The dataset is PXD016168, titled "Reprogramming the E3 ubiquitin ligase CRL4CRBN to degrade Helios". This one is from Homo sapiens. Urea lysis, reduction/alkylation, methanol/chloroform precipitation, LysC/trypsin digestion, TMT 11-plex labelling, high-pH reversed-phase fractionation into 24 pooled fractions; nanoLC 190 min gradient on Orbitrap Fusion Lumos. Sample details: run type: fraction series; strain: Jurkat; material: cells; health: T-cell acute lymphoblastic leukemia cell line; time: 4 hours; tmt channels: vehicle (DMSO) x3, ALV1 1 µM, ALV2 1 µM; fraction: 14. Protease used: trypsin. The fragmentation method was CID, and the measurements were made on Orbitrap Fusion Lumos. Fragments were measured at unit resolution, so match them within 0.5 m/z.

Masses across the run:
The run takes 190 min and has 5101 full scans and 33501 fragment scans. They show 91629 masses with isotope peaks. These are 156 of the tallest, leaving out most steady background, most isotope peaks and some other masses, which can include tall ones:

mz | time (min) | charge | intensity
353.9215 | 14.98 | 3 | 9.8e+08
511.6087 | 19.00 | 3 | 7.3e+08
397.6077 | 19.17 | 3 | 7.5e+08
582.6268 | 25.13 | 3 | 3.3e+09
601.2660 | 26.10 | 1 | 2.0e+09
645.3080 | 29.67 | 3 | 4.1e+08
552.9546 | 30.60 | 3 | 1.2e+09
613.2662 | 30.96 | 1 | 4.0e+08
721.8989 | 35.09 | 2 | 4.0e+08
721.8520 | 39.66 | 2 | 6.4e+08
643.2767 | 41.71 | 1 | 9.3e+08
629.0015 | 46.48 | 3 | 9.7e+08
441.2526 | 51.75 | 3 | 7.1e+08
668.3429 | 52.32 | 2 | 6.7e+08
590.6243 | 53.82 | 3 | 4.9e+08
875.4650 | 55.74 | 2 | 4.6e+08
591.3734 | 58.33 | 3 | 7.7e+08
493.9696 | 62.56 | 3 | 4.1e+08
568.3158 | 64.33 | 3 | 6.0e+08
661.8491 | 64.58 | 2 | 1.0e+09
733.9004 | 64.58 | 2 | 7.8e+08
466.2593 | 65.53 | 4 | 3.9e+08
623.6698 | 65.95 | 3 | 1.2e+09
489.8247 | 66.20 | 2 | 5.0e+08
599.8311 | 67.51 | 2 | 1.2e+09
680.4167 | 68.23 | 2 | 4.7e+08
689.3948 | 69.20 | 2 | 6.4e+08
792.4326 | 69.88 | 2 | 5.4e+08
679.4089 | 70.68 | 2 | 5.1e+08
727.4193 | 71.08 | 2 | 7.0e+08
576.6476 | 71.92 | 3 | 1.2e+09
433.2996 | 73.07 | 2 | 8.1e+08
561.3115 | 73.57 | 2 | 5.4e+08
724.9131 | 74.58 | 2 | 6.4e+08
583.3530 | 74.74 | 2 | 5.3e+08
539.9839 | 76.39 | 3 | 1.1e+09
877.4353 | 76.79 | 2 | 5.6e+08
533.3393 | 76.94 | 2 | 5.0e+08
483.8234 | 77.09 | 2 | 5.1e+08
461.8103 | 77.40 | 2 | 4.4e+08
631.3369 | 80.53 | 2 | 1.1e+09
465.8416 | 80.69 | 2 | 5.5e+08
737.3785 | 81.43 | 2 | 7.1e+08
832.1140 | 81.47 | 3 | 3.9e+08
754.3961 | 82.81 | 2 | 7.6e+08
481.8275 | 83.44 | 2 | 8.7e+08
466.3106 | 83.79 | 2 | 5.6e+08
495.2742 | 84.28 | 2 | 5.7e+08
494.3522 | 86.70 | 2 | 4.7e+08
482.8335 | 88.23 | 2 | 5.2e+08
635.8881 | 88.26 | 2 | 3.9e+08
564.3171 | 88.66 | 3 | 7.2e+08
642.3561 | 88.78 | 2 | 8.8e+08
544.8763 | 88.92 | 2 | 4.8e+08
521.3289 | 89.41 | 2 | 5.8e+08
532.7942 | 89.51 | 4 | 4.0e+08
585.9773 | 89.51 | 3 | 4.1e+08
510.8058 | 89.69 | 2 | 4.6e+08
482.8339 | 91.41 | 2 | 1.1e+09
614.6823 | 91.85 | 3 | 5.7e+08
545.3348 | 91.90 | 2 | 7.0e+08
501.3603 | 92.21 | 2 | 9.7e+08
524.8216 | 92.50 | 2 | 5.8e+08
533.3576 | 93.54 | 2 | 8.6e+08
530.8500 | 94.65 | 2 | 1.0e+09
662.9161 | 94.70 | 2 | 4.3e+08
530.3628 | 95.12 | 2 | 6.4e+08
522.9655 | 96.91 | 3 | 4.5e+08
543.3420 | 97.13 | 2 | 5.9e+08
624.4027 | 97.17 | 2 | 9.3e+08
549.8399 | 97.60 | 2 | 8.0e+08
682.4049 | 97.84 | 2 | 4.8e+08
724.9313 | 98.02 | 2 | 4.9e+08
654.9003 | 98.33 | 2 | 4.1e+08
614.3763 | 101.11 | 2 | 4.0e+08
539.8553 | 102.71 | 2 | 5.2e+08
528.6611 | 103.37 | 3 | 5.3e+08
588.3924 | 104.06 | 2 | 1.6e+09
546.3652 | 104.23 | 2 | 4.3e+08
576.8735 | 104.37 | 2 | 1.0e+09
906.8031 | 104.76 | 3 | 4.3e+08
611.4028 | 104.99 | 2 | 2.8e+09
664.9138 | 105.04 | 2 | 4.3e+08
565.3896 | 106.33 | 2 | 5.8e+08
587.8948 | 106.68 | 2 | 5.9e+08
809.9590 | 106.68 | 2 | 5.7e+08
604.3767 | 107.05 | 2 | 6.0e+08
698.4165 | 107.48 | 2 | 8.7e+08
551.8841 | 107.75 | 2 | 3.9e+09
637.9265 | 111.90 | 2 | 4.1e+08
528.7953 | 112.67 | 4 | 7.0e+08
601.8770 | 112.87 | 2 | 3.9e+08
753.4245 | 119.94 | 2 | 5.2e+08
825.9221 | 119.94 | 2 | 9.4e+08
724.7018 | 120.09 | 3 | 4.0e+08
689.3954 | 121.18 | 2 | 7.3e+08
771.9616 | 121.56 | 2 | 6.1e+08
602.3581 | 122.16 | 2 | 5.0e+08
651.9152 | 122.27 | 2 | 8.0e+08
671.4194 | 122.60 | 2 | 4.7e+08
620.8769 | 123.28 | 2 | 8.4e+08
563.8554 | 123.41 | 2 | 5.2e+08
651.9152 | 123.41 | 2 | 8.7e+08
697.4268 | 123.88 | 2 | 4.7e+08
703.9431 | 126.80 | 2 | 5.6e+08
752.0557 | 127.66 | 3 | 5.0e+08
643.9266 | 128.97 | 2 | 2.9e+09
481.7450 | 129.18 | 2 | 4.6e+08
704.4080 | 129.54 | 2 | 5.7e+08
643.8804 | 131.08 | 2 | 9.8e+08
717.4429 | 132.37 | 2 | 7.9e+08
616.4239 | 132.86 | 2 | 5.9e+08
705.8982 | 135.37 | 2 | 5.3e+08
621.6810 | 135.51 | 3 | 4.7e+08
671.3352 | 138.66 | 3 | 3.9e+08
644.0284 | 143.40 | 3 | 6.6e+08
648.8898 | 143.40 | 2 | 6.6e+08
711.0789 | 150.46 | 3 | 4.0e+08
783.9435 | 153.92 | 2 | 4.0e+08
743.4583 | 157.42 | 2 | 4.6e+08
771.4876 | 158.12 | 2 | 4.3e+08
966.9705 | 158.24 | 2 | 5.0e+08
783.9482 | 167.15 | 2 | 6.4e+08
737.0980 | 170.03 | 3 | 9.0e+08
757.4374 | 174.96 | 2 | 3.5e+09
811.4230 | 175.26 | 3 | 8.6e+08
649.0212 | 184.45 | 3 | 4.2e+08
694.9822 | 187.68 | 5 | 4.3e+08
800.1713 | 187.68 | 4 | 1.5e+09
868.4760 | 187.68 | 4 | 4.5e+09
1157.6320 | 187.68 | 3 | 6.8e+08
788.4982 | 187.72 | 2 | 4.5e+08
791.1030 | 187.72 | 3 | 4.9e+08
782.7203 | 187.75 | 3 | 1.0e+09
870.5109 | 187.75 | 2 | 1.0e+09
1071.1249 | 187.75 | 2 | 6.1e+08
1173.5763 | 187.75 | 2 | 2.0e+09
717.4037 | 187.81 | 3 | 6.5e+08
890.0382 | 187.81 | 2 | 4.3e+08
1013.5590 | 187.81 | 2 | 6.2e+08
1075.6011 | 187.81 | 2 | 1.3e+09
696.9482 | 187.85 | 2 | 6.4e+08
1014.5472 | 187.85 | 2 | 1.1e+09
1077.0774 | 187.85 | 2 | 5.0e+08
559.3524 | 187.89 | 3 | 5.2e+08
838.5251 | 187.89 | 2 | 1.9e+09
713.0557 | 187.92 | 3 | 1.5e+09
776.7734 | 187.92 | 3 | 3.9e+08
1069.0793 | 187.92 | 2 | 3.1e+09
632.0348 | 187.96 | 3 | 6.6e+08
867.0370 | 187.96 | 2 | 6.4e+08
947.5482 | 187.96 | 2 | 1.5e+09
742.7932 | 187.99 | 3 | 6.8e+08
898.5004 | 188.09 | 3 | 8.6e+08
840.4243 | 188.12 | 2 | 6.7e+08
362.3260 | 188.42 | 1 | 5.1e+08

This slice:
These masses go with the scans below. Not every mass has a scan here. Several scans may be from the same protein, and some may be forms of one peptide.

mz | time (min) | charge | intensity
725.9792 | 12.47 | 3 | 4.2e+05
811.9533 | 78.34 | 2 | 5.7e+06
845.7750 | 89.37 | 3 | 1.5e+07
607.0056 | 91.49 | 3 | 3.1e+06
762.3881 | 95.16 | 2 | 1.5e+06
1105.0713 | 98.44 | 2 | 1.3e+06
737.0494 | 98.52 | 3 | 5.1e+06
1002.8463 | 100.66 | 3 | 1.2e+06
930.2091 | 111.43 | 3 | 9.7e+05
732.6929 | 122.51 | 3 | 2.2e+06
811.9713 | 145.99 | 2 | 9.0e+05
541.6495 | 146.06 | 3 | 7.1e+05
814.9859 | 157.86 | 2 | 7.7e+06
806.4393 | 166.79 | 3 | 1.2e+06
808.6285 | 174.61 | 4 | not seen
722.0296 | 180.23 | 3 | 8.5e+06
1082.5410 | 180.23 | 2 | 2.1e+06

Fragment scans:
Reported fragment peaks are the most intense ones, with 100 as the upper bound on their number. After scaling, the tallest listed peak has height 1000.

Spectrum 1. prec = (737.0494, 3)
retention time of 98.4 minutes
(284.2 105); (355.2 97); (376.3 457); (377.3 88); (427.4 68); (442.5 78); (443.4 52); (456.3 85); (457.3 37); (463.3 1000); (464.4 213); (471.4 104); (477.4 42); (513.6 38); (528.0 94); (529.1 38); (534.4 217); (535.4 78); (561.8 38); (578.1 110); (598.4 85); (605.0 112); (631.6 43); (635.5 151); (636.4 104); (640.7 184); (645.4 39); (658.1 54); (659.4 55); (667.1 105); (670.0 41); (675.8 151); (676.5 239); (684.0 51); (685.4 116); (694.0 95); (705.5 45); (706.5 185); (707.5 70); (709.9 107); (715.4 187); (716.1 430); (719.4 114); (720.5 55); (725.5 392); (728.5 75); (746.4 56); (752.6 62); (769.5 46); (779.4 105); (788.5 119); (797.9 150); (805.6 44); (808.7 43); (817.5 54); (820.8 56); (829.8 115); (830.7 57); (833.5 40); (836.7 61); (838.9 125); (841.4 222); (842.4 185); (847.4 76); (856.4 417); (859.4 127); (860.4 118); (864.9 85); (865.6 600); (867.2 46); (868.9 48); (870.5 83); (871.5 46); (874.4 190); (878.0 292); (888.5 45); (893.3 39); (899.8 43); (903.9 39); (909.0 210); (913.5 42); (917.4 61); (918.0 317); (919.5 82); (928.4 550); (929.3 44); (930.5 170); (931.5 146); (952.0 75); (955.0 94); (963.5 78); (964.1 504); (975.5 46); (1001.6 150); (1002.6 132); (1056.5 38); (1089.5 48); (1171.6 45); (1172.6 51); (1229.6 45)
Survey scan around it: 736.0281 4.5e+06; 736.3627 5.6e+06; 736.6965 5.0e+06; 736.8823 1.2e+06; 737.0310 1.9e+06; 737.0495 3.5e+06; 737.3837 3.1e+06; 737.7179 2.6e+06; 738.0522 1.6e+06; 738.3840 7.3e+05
Explained peaks:
376.3 y1+ +K[TMT6plex]
463.3 y2+ +S
534.4 y3+ +A
635.5 y4+ +T
706.5 y5+ +A
805.6 y6+ +V
605.0 y11++
640.7 y12++ +A
675.8 y13++ +A
725.5 y14++ +V
928.4 y18++
284.2 b3+ +[Acetyl]-AAV
355.2 b4+ +A
456.3 b5+ +T
859.4 b9+
930.5 b10+ +A
1001.6 b11+ +A
598.4 b6-H2O+
841.4 b9-H2O+
1171.6 b13-H2O+
694.0 b16-H2O++
645.4 a7+
377.3 y1+ M+1
464.4 y2+ M+1
535.4 y3+ M+1
707.5 y5+ M+1
Sequences that fit:
1. [Acetyl]-AAVATC[Carbamidomethyl]GSVAASTGSAVATASK[TMT6plex] (99%)
Source protein: Elongator complex protein 4 (ELP4, Q96EB1)

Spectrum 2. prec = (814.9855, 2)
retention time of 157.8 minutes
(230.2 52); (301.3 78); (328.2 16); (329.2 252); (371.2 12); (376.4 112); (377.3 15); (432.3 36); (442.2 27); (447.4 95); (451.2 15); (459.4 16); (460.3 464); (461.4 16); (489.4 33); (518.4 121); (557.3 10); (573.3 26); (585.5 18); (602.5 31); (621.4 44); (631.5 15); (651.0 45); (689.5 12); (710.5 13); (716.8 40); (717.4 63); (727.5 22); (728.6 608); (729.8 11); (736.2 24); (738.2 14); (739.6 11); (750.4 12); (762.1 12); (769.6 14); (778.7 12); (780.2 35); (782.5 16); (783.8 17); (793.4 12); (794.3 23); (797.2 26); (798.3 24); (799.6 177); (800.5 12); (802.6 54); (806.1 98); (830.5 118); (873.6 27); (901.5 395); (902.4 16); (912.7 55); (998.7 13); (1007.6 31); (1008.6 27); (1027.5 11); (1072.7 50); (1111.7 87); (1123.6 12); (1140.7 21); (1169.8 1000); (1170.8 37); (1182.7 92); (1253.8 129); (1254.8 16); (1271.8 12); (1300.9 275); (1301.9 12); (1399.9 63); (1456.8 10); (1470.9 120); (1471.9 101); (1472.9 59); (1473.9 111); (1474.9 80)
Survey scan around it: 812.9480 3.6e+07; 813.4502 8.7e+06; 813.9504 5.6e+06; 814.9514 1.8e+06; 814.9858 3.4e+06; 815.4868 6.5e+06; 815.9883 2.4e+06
Explained peaks:
376.4 y1+ +K[TMT6plex]
447.4 y2+ +A
518.4 y3+ +A
631.5 y4+ +I
728.6 y5+ +P
799.6 y6+ +A
912.7 y7+ +L
1072.7 y8+ +C[Carbamidomethyl]
1169.8 y9+ +P
1300.9 y10+ +M
651.0 y10++
329.2 b1+ +[TMT6plex]-V
460.3 b2+ +M
717.4 b4+ +PC[Carbamidomethyl]
830.5 b5+ +L
901.5 b6+ +A
1111.7 b8+ +PI
1182.7 b9+ +A
1253.8 b10+ +A
442.2 b2-H2O+
301.3 a1+
432.3 a2+
802.6 a5+
873.6 a6+
806.1 precursor-H2O++
377.3 y1+ M+1
461.4 b2+ M+1
800.5 y6+ M+1
902.4 b6+ M+1
1170.8 y9+ M+1
1254.8 b10+ M+1
1301.9 y10+ M+1
Sequences that fit:
1. [TMT6plex]-VMPC[Carbamidomethyl]LAPIAAK[TMT6plex] (99%)
Source protein: MAX gene-associated protein (MGA, Q8IWI9)

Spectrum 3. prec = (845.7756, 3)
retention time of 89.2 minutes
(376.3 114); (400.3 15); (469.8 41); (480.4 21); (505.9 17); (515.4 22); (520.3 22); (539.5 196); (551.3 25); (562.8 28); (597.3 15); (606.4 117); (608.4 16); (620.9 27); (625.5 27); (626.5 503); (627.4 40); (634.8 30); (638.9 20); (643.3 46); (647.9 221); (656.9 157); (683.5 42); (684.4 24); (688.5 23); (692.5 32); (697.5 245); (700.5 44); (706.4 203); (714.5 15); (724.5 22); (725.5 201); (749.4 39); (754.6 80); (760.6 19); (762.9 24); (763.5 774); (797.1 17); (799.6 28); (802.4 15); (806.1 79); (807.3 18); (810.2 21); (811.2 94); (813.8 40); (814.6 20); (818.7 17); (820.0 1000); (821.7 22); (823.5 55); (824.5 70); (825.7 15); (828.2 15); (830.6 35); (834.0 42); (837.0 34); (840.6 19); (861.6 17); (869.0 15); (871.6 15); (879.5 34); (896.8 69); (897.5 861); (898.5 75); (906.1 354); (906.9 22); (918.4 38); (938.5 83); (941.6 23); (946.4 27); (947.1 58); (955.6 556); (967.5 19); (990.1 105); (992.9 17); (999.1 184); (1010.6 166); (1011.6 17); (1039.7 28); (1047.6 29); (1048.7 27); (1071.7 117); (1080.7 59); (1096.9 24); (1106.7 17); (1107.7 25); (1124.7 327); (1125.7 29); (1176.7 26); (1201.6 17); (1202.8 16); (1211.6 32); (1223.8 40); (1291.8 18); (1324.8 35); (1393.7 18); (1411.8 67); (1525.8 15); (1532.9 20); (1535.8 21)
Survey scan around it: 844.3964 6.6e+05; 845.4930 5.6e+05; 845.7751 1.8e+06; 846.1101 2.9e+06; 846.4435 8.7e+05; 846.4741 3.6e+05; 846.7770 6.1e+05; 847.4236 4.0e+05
Explained peaks:
376.3 y1+ +K[TMT6plex]
539.5 y2+ +Y
626.5 y3+ +S
725.5 y4+ +V
897.5 y6+ +GD
1010.6 y7+ +I
1124.7 y8+ +N
1223.8 y9+ +V
1324.8 y10+ +T
799.6 y13++ +TGD
480.4 b2+ +[TMT6plex]-LH
551.3 b3+ +A
938.5 b8+
1039.7 b9+ +T
1211.6 b11+ +GD
606.4 b11++
656.9 b12++ +T
1411.8 b13+ +V
706.4 b13++
1525.8 b14+ +N
763.5 b14++
820.0 b15++ +I
906.1 b17++ +GD
955.6 b18++ +V
999.1 b19++ +S
1080.7 b20++ +Y
879.5 y6-H2O+
1107.7 y8-NH3+
647.9 b12-H2O++
697.5 b13-H2O++
754.6 b14-H2O++
811.2 b15-H2O++
990.1 b19-H2O++
1071.7 b20-H2O++
724.5 a6+
627.4 y3+ M+1
898.5 y6+ M+1
1011.6 y7+ M+1
1125.7 y8+ M+1
Sequences that fit:
1. [TMT6plex]-LHAGSGADTGDTVNIGDVSYK[TMT6plex] (99%)
Source protein: von Willebrand factor A domain-containing protein 8 (VWA8, A3KMH1)

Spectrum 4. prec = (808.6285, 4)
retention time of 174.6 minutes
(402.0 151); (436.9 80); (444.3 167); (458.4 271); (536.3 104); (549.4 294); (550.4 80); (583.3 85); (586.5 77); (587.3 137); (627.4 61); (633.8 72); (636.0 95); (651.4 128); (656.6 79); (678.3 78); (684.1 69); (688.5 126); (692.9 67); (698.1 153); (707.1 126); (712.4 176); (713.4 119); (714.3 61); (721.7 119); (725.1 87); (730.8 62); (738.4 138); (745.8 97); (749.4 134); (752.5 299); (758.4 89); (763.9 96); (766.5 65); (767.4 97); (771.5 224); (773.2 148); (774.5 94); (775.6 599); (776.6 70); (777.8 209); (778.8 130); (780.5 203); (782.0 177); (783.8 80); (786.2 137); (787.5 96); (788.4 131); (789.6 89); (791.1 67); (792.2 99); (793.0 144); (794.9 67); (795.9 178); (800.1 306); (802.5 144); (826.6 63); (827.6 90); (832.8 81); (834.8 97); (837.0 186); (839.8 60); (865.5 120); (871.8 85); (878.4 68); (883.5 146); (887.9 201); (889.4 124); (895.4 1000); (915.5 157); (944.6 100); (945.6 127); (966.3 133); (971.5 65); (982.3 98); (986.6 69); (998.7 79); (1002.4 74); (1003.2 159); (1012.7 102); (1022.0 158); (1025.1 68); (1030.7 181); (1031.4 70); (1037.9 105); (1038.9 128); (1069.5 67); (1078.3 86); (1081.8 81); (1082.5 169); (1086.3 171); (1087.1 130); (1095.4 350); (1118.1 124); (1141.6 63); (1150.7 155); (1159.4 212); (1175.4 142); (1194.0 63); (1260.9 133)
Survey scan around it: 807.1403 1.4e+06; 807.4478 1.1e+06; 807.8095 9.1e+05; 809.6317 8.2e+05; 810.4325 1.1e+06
Explained peaks:
549.4 y4+
712.4 y5+ +Y
826.6 y6+ +N
883.5 y7+ +G
998.7 y8+ +D
1069.5 y9+ +A
1030.7 y17++
1095.4 y18++ +E
444.3 b2+ +[TMT6plex]-IT
688.5 b4+ +PF
802.5 b5+ +N
915.5 b6+ +L
1260.9 b20++
550.4 y4+ M+1
Sequences that fit:
1. [TMT6plex]-ITPFNLQEEM[Oxidation]EEGHFDADGNYFLNR (99%)
Source protein: CD2 antigen cytoplasmic tail-binding protein 2 (CD2BP2, O95400)

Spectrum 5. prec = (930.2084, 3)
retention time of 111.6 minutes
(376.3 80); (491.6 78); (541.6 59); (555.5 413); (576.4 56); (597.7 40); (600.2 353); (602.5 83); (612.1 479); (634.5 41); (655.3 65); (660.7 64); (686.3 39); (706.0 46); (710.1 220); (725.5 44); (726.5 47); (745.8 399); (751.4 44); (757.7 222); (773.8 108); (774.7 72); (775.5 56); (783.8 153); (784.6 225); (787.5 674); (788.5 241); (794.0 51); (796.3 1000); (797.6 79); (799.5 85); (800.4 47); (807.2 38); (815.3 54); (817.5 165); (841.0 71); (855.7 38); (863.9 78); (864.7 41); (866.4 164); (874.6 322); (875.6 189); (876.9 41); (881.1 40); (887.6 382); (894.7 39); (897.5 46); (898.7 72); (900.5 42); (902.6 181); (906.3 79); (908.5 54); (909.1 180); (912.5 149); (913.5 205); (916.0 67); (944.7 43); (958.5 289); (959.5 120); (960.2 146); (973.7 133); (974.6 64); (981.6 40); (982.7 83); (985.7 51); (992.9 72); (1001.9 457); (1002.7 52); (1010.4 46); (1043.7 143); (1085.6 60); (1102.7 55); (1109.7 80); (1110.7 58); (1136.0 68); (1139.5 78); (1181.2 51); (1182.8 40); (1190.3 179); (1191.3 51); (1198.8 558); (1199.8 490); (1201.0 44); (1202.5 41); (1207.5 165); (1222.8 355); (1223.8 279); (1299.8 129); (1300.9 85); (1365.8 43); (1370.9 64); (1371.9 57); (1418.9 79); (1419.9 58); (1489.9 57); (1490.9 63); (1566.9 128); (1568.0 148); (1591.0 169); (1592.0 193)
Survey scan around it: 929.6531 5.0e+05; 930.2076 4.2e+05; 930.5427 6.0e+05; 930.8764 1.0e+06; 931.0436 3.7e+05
Explained peaks:
376.3 y1+ +K[TMT6plex]
576.4 y3+ +TV
787.5 y5+ +PN
874.6 y6+ +S
973.7 y7+ +V
1198.8 y9+ +PQ
600.2 y9++
1299.8 y10+ +T
1370.9 y11+ +A
1566.9 y13+ +PV
783.8 y13++
725.5 b4+
981.6 b7+ +NAA
1109.7 b8+ +Q
555.5 b8++
1222.8 b9+ +I
612.1 b9++
1418.9 b11+ +PV
710.1 b11++
1489.9 b12+ +A
745.8 b12++
1591.0 b13+ +T
796.3 b13++
958.5 b16++ +PQV
1001.9 b17++ +S
1207.5 b21++
788.5 y5+ M+1
875.6 y6+ M+1
974.6 y7+ M+1
1110.7 b8+ M+1
1199.8 y9+ M+1
1223.8 b9+ M+1
1300.9 y10+ M+1
1371.9 y11+ M+1
1419.9 b11+ M+1
1490.9 b12+ M+1
1568.0 y13+ M+1
1592.0 b13+ M+1
Sequences that fit:
1. [TMT6plex]-RPIENAAQIPVATPQVSPNTVK[TMT6plex] (99%)
Source protein: a variant or close relative of MAX gene-associated protein (MGA, Q8IWI9)

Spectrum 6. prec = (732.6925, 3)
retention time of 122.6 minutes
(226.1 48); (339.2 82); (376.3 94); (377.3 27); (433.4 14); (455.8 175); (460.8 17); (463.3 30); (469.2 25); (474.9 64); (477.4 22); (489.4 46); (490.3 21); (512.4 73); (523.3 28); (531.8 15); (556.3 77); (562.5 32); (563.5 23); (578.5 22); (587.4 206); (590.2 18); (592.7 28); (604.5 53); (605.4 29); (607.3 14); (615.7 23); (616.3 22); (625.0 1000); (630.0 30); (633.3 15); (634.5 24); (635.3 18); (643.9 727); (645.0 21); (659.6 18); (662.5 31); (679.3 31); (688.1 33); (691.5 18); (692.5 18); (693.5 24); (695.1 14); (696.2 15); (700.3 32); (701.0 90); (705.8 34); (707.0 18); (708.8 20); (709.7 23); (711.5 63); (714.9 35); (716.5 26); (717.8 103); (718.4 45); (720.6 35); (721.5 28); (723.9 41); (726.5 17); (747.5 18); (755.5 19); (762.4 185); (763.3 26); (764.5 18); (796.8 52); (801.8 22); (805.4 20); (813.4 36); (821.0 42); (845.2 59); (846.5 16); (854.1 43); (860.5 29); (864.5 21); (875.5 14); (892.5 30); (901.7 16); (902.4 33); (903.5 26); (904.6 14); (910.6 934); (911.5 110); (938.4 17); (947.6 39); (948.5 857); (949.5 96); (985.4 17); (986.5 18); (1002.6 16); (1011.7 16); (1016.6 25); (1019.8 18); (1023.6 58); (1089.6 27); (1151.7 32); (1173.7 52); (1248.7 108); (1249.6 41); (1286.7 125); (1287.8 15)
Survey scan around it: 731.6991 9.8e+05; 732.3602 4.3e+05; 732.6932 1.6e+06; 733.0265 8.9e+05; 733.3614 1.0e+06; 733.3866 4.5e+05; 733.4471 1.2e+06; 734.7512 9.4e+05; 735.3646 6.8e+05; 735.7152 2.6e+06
Explained peaks:
469.2 y3+ +M[Oxidation]M[Oxidation]R
556.3 y4+ +S
813.4 y7+ +SGL
910.6 y8+ +P
455.8 y8++
1023.6 y9+ +L
512.4 y9++
1151.7 y10+ +Q
1248.7 y11+ +P
625.0 y11++
717.8 y12++ +W
634.5 b4+
762.4 b6+ +GA
948.5 b7+ +W
1173.7 b9+ +PQ
587.4 b9++
1286.7 b10+ +L
643.9 b10++
821.0 b14++
864.5 b15++ +S
892.5 y8-H2O+
477.4 a3+
763.3 b6+ M+1
911.5 y8+ M+1
949.5 b7+ M+1
1249.6 y11+ M+1
1287.8 b10+ M+1
Sequences that fit:
1. [TMT6plex]-STSEGAWPQLPSGLSM[Oxidation]M[Oxidation]R (99%)
Source protein: Gasdermin-D (GSDMD, P57764)

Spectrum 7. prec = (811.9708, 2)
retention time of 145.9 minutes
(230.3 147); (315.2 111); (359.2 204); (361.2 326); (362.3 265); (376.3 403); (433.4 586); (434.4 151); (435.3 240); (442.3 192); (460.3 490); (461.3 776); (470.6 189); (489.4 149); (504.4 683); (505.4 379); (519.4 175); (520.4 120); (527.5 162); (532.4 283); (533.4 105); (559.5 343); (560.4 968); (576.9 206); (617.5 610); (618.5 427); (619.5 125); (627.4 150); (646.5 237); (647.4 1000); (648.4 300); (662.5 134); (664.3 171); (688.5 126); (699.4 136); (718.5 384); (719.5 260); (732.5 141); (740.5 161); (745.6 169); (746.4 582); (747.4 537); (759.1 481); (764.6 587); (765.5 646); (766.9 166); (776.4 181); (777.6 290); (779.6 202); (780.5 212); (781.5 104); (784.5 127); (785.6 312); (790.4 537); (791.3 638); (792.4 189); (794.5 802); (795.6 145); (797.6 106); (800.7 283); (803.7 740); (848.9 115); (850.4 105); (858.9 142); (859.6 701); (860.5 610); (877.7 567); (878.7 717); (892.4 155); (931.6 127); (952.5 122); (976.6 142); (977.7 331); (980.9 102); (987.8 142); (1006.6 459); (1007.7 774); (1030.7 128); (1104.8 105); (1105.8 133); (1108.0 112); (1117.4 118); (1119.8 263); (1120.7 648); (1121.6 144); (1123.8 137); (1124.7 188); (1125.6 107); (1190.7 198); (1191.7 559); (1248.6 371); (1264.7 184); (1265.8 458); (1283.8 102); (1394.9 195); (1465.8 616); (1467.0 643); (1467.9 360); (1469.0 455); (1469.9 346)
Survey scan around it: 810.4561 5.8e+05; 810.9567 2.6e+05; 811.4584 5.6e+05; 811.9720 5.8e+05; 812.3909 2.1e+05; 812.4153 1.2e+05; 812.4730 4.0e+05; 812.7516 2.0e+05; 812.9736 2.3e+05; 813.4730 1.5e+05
Explained peaks:
376.3 y1+ +K[TMT6plex]
433.4 y2+ +G
504.4 y3+ +A
617.5 y4+ +L
764.6 y5+ +F
877.7 y6+ +L
976.6 y7+ +V
1104.8 y8+ +Q
1264.7 y9+ +C[Carbamidomethyl]
359.2 b1+ +[TMT6plex]-E
519.4 b2+ +C[Carbamidomethyl]
647.4 b3+ +Q
746.4 b4+ +V
859.6 b5+ +L
1006.6 b6+ +F
1119.8 b7+ +L
1190.7 b8+ +A
718.5 a4+
434.4 y2+ M+1
648.4 b3+ M+1
Sequences that fit:
1. [TMT6plex]-EC[Carbamidomethyl]QVLFLAGK[TMT6plex] (99%)
Source protein: E3 ubiquitin-protein ligase UBR2 (UBR2, Q8IWV8)

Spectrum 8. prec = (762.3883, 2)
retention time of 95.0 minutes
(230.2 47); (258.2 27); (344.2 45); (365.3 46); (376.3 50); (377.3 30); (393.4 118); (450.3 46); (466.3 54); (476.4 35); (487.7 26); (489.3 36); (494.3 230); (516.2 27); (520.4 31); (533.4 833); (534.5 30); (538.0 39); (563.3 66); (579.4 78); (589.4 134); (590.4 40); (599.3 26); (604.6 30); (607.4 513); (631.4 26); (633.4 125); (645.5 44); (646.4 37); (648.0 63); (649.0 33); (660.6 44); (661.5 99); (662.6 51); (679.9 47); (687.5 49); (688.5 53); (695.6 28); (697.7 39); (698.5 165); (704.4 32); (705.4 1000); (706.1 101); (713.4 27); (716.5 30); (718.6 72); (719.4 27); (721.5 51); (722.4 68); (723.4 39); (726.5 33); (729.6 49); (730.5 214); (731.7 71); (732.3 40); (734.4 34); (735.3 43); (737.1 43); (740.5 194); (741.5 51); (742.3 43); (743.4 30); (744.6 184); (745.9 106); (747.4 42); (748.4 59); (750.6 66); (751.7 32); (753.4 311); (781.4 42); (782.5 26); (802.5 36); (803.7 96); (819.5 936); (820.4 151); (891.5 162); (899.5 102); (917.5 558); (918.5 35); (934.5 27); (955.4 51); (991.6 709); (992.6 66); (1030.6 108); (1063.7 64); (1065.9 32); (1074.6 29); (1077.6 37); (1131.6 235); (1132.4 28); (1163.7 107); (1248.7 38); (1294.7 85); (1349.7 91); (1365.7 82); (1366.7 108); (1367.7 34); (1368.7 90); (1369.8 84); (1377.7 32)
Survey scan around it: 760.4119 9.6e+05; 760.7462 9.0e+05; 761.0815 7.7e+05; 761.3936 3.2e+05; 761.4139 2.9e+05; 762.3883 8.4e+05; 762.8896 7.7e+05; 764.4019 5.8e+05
Explained peaks:
533.4 y4+
705.4 y6+ +GD
820.4 y7+ +N[Deamidated]
917.5 y8+ +P
1030.6 y9+ +L
1131.6 y10+ +T
393.4 b1+ +[TMT6plex]-Y
494.3 b2+ +T
607.4 b3+ +L
704.4 b4+ +P
819.5 b5+ +N[Deamidated]
991.6 b7+ +GD
1163.7 b9+ +TA
1349.7 b10+ +W
631.4 y5-NH3+
899.5 y8-H2O+
476.4 b2-H2O+
589.4 b3-H2O+
1074.6 b8-H2O+
365.3 a1+
466.3 a2+
579.4 a3+
753.4 precursor-H2O++
534.5 y4+ M+1
590.4 b3-H2O+ M+1
918.5 y8+ M+1
992.6 b7+ M+1
Sequences that fit:
1. [TMT6plex]-YTLPN[Deamidated]GDTAWR (99%)
Source protein: von Willebrand factor A domain-containing protein 8 (VWA8, A3KMH1)

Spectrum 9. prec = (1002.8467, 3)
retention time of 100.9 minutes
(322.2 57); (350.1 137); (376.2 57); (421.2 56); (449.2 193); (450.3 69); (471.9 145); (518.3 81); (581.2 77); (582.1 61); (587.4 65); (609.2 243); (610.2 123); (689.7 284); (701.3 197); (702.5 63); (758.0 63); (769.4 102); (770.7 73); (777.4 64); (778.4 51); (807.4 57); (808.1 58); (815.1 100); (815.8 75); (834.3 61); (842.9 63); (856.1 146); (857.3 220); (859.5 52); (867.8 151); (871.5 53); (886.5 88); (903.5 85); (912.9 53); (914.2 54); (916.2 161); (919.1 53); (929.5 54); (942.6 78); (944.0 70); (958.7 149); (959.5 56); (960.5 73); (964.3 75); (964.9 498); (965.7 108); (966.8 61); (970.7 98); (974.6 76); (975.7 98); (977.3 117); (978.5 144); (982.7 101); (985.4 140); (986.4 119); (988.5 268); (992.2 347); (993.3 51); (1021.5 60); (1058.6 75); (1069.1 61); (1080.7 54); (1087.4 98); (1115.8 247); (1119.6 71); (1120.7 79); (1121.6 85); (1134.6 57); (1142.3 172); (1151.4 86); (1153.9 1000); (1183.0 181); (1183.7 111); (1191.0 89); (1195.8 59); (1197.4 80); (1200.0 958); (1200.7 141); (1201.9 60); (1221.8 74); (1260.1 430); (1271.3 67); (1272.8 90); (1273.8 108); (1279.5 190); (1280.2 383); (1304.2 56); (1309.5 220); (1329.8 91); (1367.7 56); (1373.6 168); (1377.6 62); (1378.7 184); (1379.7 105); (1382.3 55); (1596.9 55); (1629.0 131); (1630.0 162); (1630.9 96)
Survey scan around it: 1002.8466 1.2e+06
Explained peaks: none made
Sequences that fit: unassigned

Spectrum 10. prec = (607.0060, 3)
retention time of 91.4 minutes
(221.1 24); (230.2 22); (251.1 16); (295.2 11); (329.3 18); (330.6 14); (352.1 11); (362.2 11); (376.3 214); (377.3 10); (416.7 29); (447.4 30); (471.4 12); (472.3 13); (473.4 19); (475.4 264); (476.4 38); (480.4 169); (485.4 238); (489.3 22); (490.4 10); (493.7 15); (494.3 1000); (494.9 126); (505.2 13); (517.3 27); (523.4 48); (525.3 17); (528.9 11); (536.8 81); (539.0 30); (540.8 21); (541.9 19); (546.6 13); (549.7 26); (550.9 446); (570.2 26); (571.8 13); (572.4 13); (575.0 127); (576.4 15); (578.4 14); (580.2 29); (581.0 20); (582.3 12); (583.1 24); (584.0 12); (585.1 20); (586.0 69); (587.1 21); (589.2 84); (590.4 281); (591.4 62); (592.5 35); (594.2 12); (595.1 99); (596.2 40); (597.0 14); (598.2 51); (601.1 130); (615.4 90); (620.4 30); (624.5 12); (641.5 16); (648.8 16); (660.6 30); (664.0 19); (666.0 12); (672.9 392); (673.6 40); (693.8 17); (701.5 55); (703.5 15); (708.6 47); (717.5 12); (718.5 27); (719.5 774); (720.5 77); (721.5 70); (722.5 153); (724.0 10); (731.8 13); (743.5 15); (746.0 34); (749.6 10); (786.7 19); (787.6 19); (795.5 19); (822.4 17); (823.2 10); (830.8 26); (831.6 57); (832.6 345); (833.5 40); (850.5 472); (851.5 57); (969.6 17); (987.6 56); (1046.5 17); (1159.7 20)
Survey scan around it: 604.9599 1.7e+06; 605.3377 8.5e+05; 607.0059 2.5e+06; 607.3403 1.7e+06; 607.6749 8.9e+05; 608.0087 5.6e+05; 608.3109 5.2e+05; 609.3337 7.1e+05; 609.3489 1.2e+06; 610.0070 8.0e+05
Explained peaks:
376.3 y1+ +K[TMT6plex]
475.4 y2+ +V
590.4 y3+ +D
719.5 y4+ +E
832.6 y5+ +I
746.0 y11++
620.4 b4+
721.5 b5+ +T
850.5 b6+ +E
987.6 b7+ +H
494.3 b7++
550.9 b8++ +I
615.4 b9++ +E
672.9 b10++ +D
722.5 b11++ +V
701.5 y4-H2O+
485.4 y6++ or b7-H2O++
601.1 precursor-H2O+++
377.3 y1+ M+1
720.5 y4+ M+1
833.5 y5+ M+1
851.5 b6+ M+1
Sequences that fit:
1. [TMT6plex]-VSGFTEHIEDVK[TMT6plex] (99%)
Source protein: Beta-chimaerin (CHN2, P52757)

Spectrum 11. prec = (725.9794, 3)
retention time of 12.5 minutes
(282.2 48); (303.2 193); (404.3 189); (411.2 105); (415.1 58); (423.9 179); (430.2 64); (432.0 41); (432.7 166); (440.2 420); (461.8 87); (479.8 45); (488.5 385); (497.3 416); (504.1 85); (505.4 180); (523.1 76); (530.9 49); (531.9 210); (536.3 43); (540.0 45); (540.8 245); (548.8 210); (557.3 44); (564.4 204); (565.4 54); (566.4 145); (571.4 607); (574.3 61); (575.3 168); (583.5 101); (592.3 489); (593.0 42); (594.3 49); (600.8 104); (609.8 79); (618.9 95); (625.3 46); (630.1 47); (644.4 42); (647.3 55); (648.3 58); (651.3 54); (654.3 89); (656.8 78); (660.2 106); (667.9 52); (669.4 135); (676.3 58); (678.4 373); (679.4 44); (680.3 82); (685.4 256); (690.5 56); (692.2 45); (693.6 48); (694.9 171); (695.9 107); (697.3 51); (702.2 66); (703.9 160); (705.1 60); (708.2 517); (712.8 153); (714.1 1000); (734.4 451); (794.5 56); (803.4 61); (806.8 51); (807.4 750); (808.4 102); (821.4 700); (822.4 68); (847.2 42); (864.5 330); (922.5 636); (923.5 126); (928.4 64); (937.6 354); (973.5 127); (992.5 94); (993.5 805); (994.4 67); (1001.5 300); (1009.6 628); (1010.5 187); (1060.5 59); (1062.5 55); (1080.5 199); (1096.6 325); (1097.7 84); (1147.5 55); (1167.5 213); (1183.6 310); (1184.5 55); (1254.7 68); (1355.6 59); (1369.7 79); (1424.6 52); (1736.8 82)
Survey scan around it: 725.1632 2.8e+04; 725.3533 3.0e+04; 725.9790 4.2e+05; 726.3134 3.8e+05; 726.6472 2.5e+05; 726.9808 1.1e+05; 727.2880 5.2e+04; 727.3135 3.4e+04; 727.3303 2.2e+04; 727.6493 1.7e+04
Explained peaks:
303.2 y2+ +QR
440.2 y3+ +H
571.4 y4+ +M
734.4 y5+ +Y
821.4 y6+ +S
411.2 y6++
922.5 y7+ +T
461.8 y7++
1009.6 y8+ +S
505.4 y8++
1096.6 y9+ +S
548.8 y9++
1183.6 y10+ +S
592.3 y10++
656.8 y11++ +E
1369.7 y12+ +G
685.4 y12++
404.3 b2+ +[TMT6plex]-SS
564.4 b3+ +C[Carbamidomethyl]
807.4 b5+ +NE
864.5 b6+ +G
993.5 b7+ +E
1080.5 b8+ +S
540.8 b8++
1167.5 b9+ +S
1254.7 b10+ +S
1355.6 b11+ +T
1736.8 b14+ +SYM
937.6 b15++ +H
1001.5 b16++ +Q
583.5 y10-H2O++
1062.5 b8-H2O+
531.9 b8-H2O++
575.3 b9-H2O++
618.9 b10-H2O++
669.4 b11-H2O++
712.8 b12-H2O++
794.5 b13-H2O++
536.3 a3+
678.4 b4+ or b11++
992.5 b16-H2O++ or y8-NH3+
565.4 b3+ M+1
808.4 b5+ M+1
822.4 y6+ M+1
923.5 y7+ M+1
994.4 b7+ M+1
1010.5 y8+ M+1
1097.7 y9+ M+1
1184.5 y10+ M+1
Sequences that fit:
1. [TMT6plex]-SSC[Carbamidomethyl]NEGESSSTSYMHQR (99%)
Source protein: MAX gene-associated protein (MGA, Q8IWI9)

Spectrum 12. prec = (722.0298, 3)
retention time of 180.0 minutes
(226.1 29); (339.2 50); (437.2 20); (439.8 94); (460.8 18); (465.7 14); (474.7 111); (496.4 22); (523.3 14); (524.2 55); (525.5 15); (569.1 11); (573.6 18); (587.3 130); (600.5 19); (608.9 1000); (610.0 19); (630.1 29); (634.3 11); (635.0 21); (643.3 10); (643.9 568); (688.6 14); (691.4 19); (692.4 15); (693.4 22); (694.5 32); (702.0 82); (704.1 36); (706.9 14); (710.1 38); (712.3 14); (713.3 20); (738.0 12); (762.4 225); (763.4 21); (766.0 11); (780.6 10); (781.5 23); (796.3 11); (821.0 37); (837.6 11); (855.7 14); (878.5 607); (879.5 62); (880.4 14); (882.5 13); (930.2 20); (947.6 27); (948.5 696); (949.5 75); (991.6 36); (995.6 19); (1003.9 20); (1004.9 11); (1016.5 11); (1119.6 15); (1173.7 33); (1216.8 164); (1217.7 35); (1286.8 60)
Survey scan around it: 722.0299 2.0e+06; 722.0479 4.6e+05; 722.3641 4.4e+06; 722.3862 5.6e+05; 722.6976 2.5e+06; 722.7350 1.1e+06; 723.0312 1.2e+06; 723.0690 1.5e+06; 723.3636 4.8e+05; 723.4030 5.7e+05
Compared with scan 6, the neutral mass is about 31.99 Da lighter. Shared peaks include scan 6's b6+, b7+, b9+, b9++, b10+, b10++ and b14++. Shifted by that mass, divided by the ion's charge: that scan's y3+ to 437.2, y4+ to 524.2, y7+ to 781.5, y8+ to 878.5, y8++ to 439.8.
Explained peaks:
437.2 y3+ +MMR
524.2 y4+ +S
694.5 y6+ +GL
781.5 y7+ +S
878.5 y8+ +P
439.8 y8++
991.6 y9+ +L
496.4 y9++
1216.8 y11+ +PQ
608.9 y11++
702.0 y12++ +W
762.4 b6+
948.5 b7+ +W
474.7 b7++
1173.7 b9+ +PQ
587.3 b9++
1286.8 b10+ +L
643.9 b10++
821.0 b14++
930.2 b16++ +SM
635.0 b10-H2O++
879.5 y8+ M+1
949.5 b7+ M+1
1217.7 y11+ M+1
Sequences that fit:
1. [TMT6plex]-STSEGAWPQLPSGLSMMR (99%)
Source protein: Gasdermin-D (GSDMD, P57764)

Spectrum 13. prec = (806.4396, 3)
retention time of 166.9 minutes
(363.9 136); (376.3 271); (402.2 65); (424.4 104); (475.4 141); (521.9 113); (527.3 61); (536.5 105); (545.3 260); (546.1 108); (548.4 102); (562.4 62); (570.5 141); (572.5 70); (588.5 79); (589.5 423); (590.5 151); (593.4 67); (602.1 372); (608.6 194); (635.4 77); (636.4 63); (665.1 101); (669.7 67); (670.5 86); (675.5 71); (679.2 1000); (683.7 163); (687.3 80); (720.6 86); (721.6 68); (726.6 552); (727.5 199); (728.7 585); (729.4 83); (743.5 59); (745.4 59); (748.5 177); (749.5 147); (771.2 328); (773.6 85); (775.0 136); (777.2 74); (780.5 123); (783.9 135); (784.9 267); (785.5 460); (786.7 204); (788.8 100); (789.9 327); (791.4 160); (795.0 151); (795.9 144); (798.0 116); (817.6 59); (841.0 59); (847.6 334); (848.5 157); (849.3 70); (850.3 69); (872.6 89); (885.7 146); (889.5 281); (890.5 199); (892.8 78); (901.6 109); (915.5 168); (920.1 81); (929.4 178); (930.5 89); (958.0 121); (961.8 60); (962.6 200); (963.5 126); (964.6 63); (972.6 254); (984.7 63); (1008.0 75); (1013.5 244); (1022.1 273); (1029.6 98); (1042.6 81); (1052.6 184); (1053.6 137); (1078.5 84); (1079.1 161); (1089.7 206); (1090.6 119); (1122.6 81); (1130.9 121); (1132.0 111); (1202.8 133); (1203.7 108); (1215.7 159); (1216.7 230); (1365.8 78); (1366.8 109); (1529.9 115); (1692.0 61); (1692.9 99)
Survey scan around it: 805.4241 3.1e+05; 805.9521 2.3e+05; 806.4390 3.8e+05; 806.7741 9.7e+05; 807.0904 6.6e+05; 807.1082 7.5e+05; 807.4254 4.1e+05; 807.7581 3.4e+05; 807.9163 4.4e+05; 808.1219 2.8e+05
Explained peaks:
376.3 y1+ +K[TMT6plex]
475.4 y2+ +V
589.5 y3+ +N
726.6 y4+ +H
363.9 y4++
889.5 y5+ +Y
1052.6 y6+ +Y
1215.7 y7+ +Y
608.6 y7++
665.1 y8++ +I
728.7 y9++ +Q
785.5 y10++ +N
548.4 b3+ +[TMT6plex]-NGF
635.4 b4+ +S
748.5 b5+ +L
847.6 b6+ +V
961.8 b7+ +N
1089.7 b8+ +Q
545.3 b8++
1202.8 b9+ +I
602.1 b9++
1365.8 b10+ +Y
683.7 b10++
1692.0 b12+ +YY
572.5 y3-NH3+
872.6 y5-NH3+
777.2 y10-H2O++
536.5 b8-H2O++
590.5 y3+ M+1
727.5 y4+ M+1
848.5 b6+ M+1
890.5 y5+ M+1
1053.6 y6+ M+1
1090.6 b8+ M+1
1203.7 b9+ M+1
Sequences that fit:
1. [TMT6plex]-NGFSLVNQIYYYHNVK[TMT6plex] (99%)
Source protein: E3 ubiquitin-protein ligase UBR2 (UBR2, Q8IWV8)

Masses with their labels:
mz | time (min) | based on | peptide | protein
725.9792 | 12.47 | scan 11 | [TMT6plex]-SSC[Carbamidomethyl]NEGESSSTSYMHQR | MGA
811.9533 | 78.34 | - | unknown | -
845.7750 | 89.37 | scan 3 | [TMT6plex]-LHAGSGADTGDTVNIGDVSYK[TMT6plex] | VWA8
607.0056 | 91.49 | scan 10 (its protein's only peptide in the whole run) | [TMT6plex]-VSGFTEHIEDVK[TMT6plex] | CHN2 (rests on one peptide)
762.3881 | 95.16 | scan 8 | [TMT6plex]-YTLPN[Deamidated]GDTAWR | VWA8
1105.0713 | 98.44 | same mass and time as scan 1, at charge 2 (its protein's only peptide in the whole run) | [Acetyl]-AAVATC[Carbamidomethyl]GSVAASTGSAVATASK[TMT6plex] | ELP4 (rests on one peptide)
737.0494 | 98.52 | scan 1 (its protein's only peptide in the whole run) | [Acetyl]-AAVATC[Carbamidomethyl]GSVAASTGSAVATASK[TMT6plex] | ELP4 (rests on one peptide)
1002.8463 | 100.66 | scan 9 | unknown | -
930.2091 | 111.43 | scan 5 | [TMT6plex]-RPIENAAQIPVATPQVSPNTVK[TMT6plex] | a variant or close relative of MGA
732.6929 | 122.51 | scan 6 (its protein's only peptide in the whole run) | [TMT6plex]-STSEGAWPQLPSGLSM[Oxidation]M[Oxidation]R | GSDMD (rests on one peptide)
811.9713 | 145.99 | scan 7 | [TMT6plex]-EC[Carbamidomethyl]QVLFLAGK[TMT6plex] | UBR2
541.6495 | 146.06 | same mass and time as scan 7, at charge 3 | [TMT6plex]-EC[Carbamidomethyl]QVLFLAGK[TMT6plex] | UBR2
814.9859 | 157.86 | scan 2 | [TMT6plex]-VMPC[Carbamidomethyl]LAPIAAK[TMT6plex] | MGA
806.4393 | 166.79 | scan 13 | [TMT6plex]-NGFSLVNQIYYYHNVK[TMT6plex] | UBR2
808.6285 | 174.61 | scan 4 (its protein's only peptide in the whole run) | [TMT6plex]-ITPFNLQEEM[Oxidation]EEGHFDADGNYFLNR | CD2BP2 (rests on one peptide)
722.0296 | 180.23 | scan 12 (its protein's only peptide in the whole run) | [TMT6plex]-STSEGAWPQLPSGLSMMR | GSDMD (rests on one peptide)
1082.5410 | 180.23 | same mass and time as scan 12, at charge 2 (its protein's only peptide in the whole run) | [TMT6plex]-STSEGAWPQLPSGLSMMR | GSDMD (rests on one peptide)

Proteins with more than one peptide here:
- Scans 2, 5 and 11: 3 peptides of MAX gene-associated protein (MGA, Q8IWI9) or of its close relatives.
- Scans 3 and 8: 2 peptides of von Willebrand factor A domain-containing protein 8 (VWA8, A3KMH1). These scans cover residues 46-66 and 487-497 of its 1905 residues.
- Scans 7 and 13: 2 peptides of E3 ubiquitin-protein ligase UBR2 (UBR2, Q8IWV8). These scans cover residues 670-685 and 1678-1687 of its 1755 residues.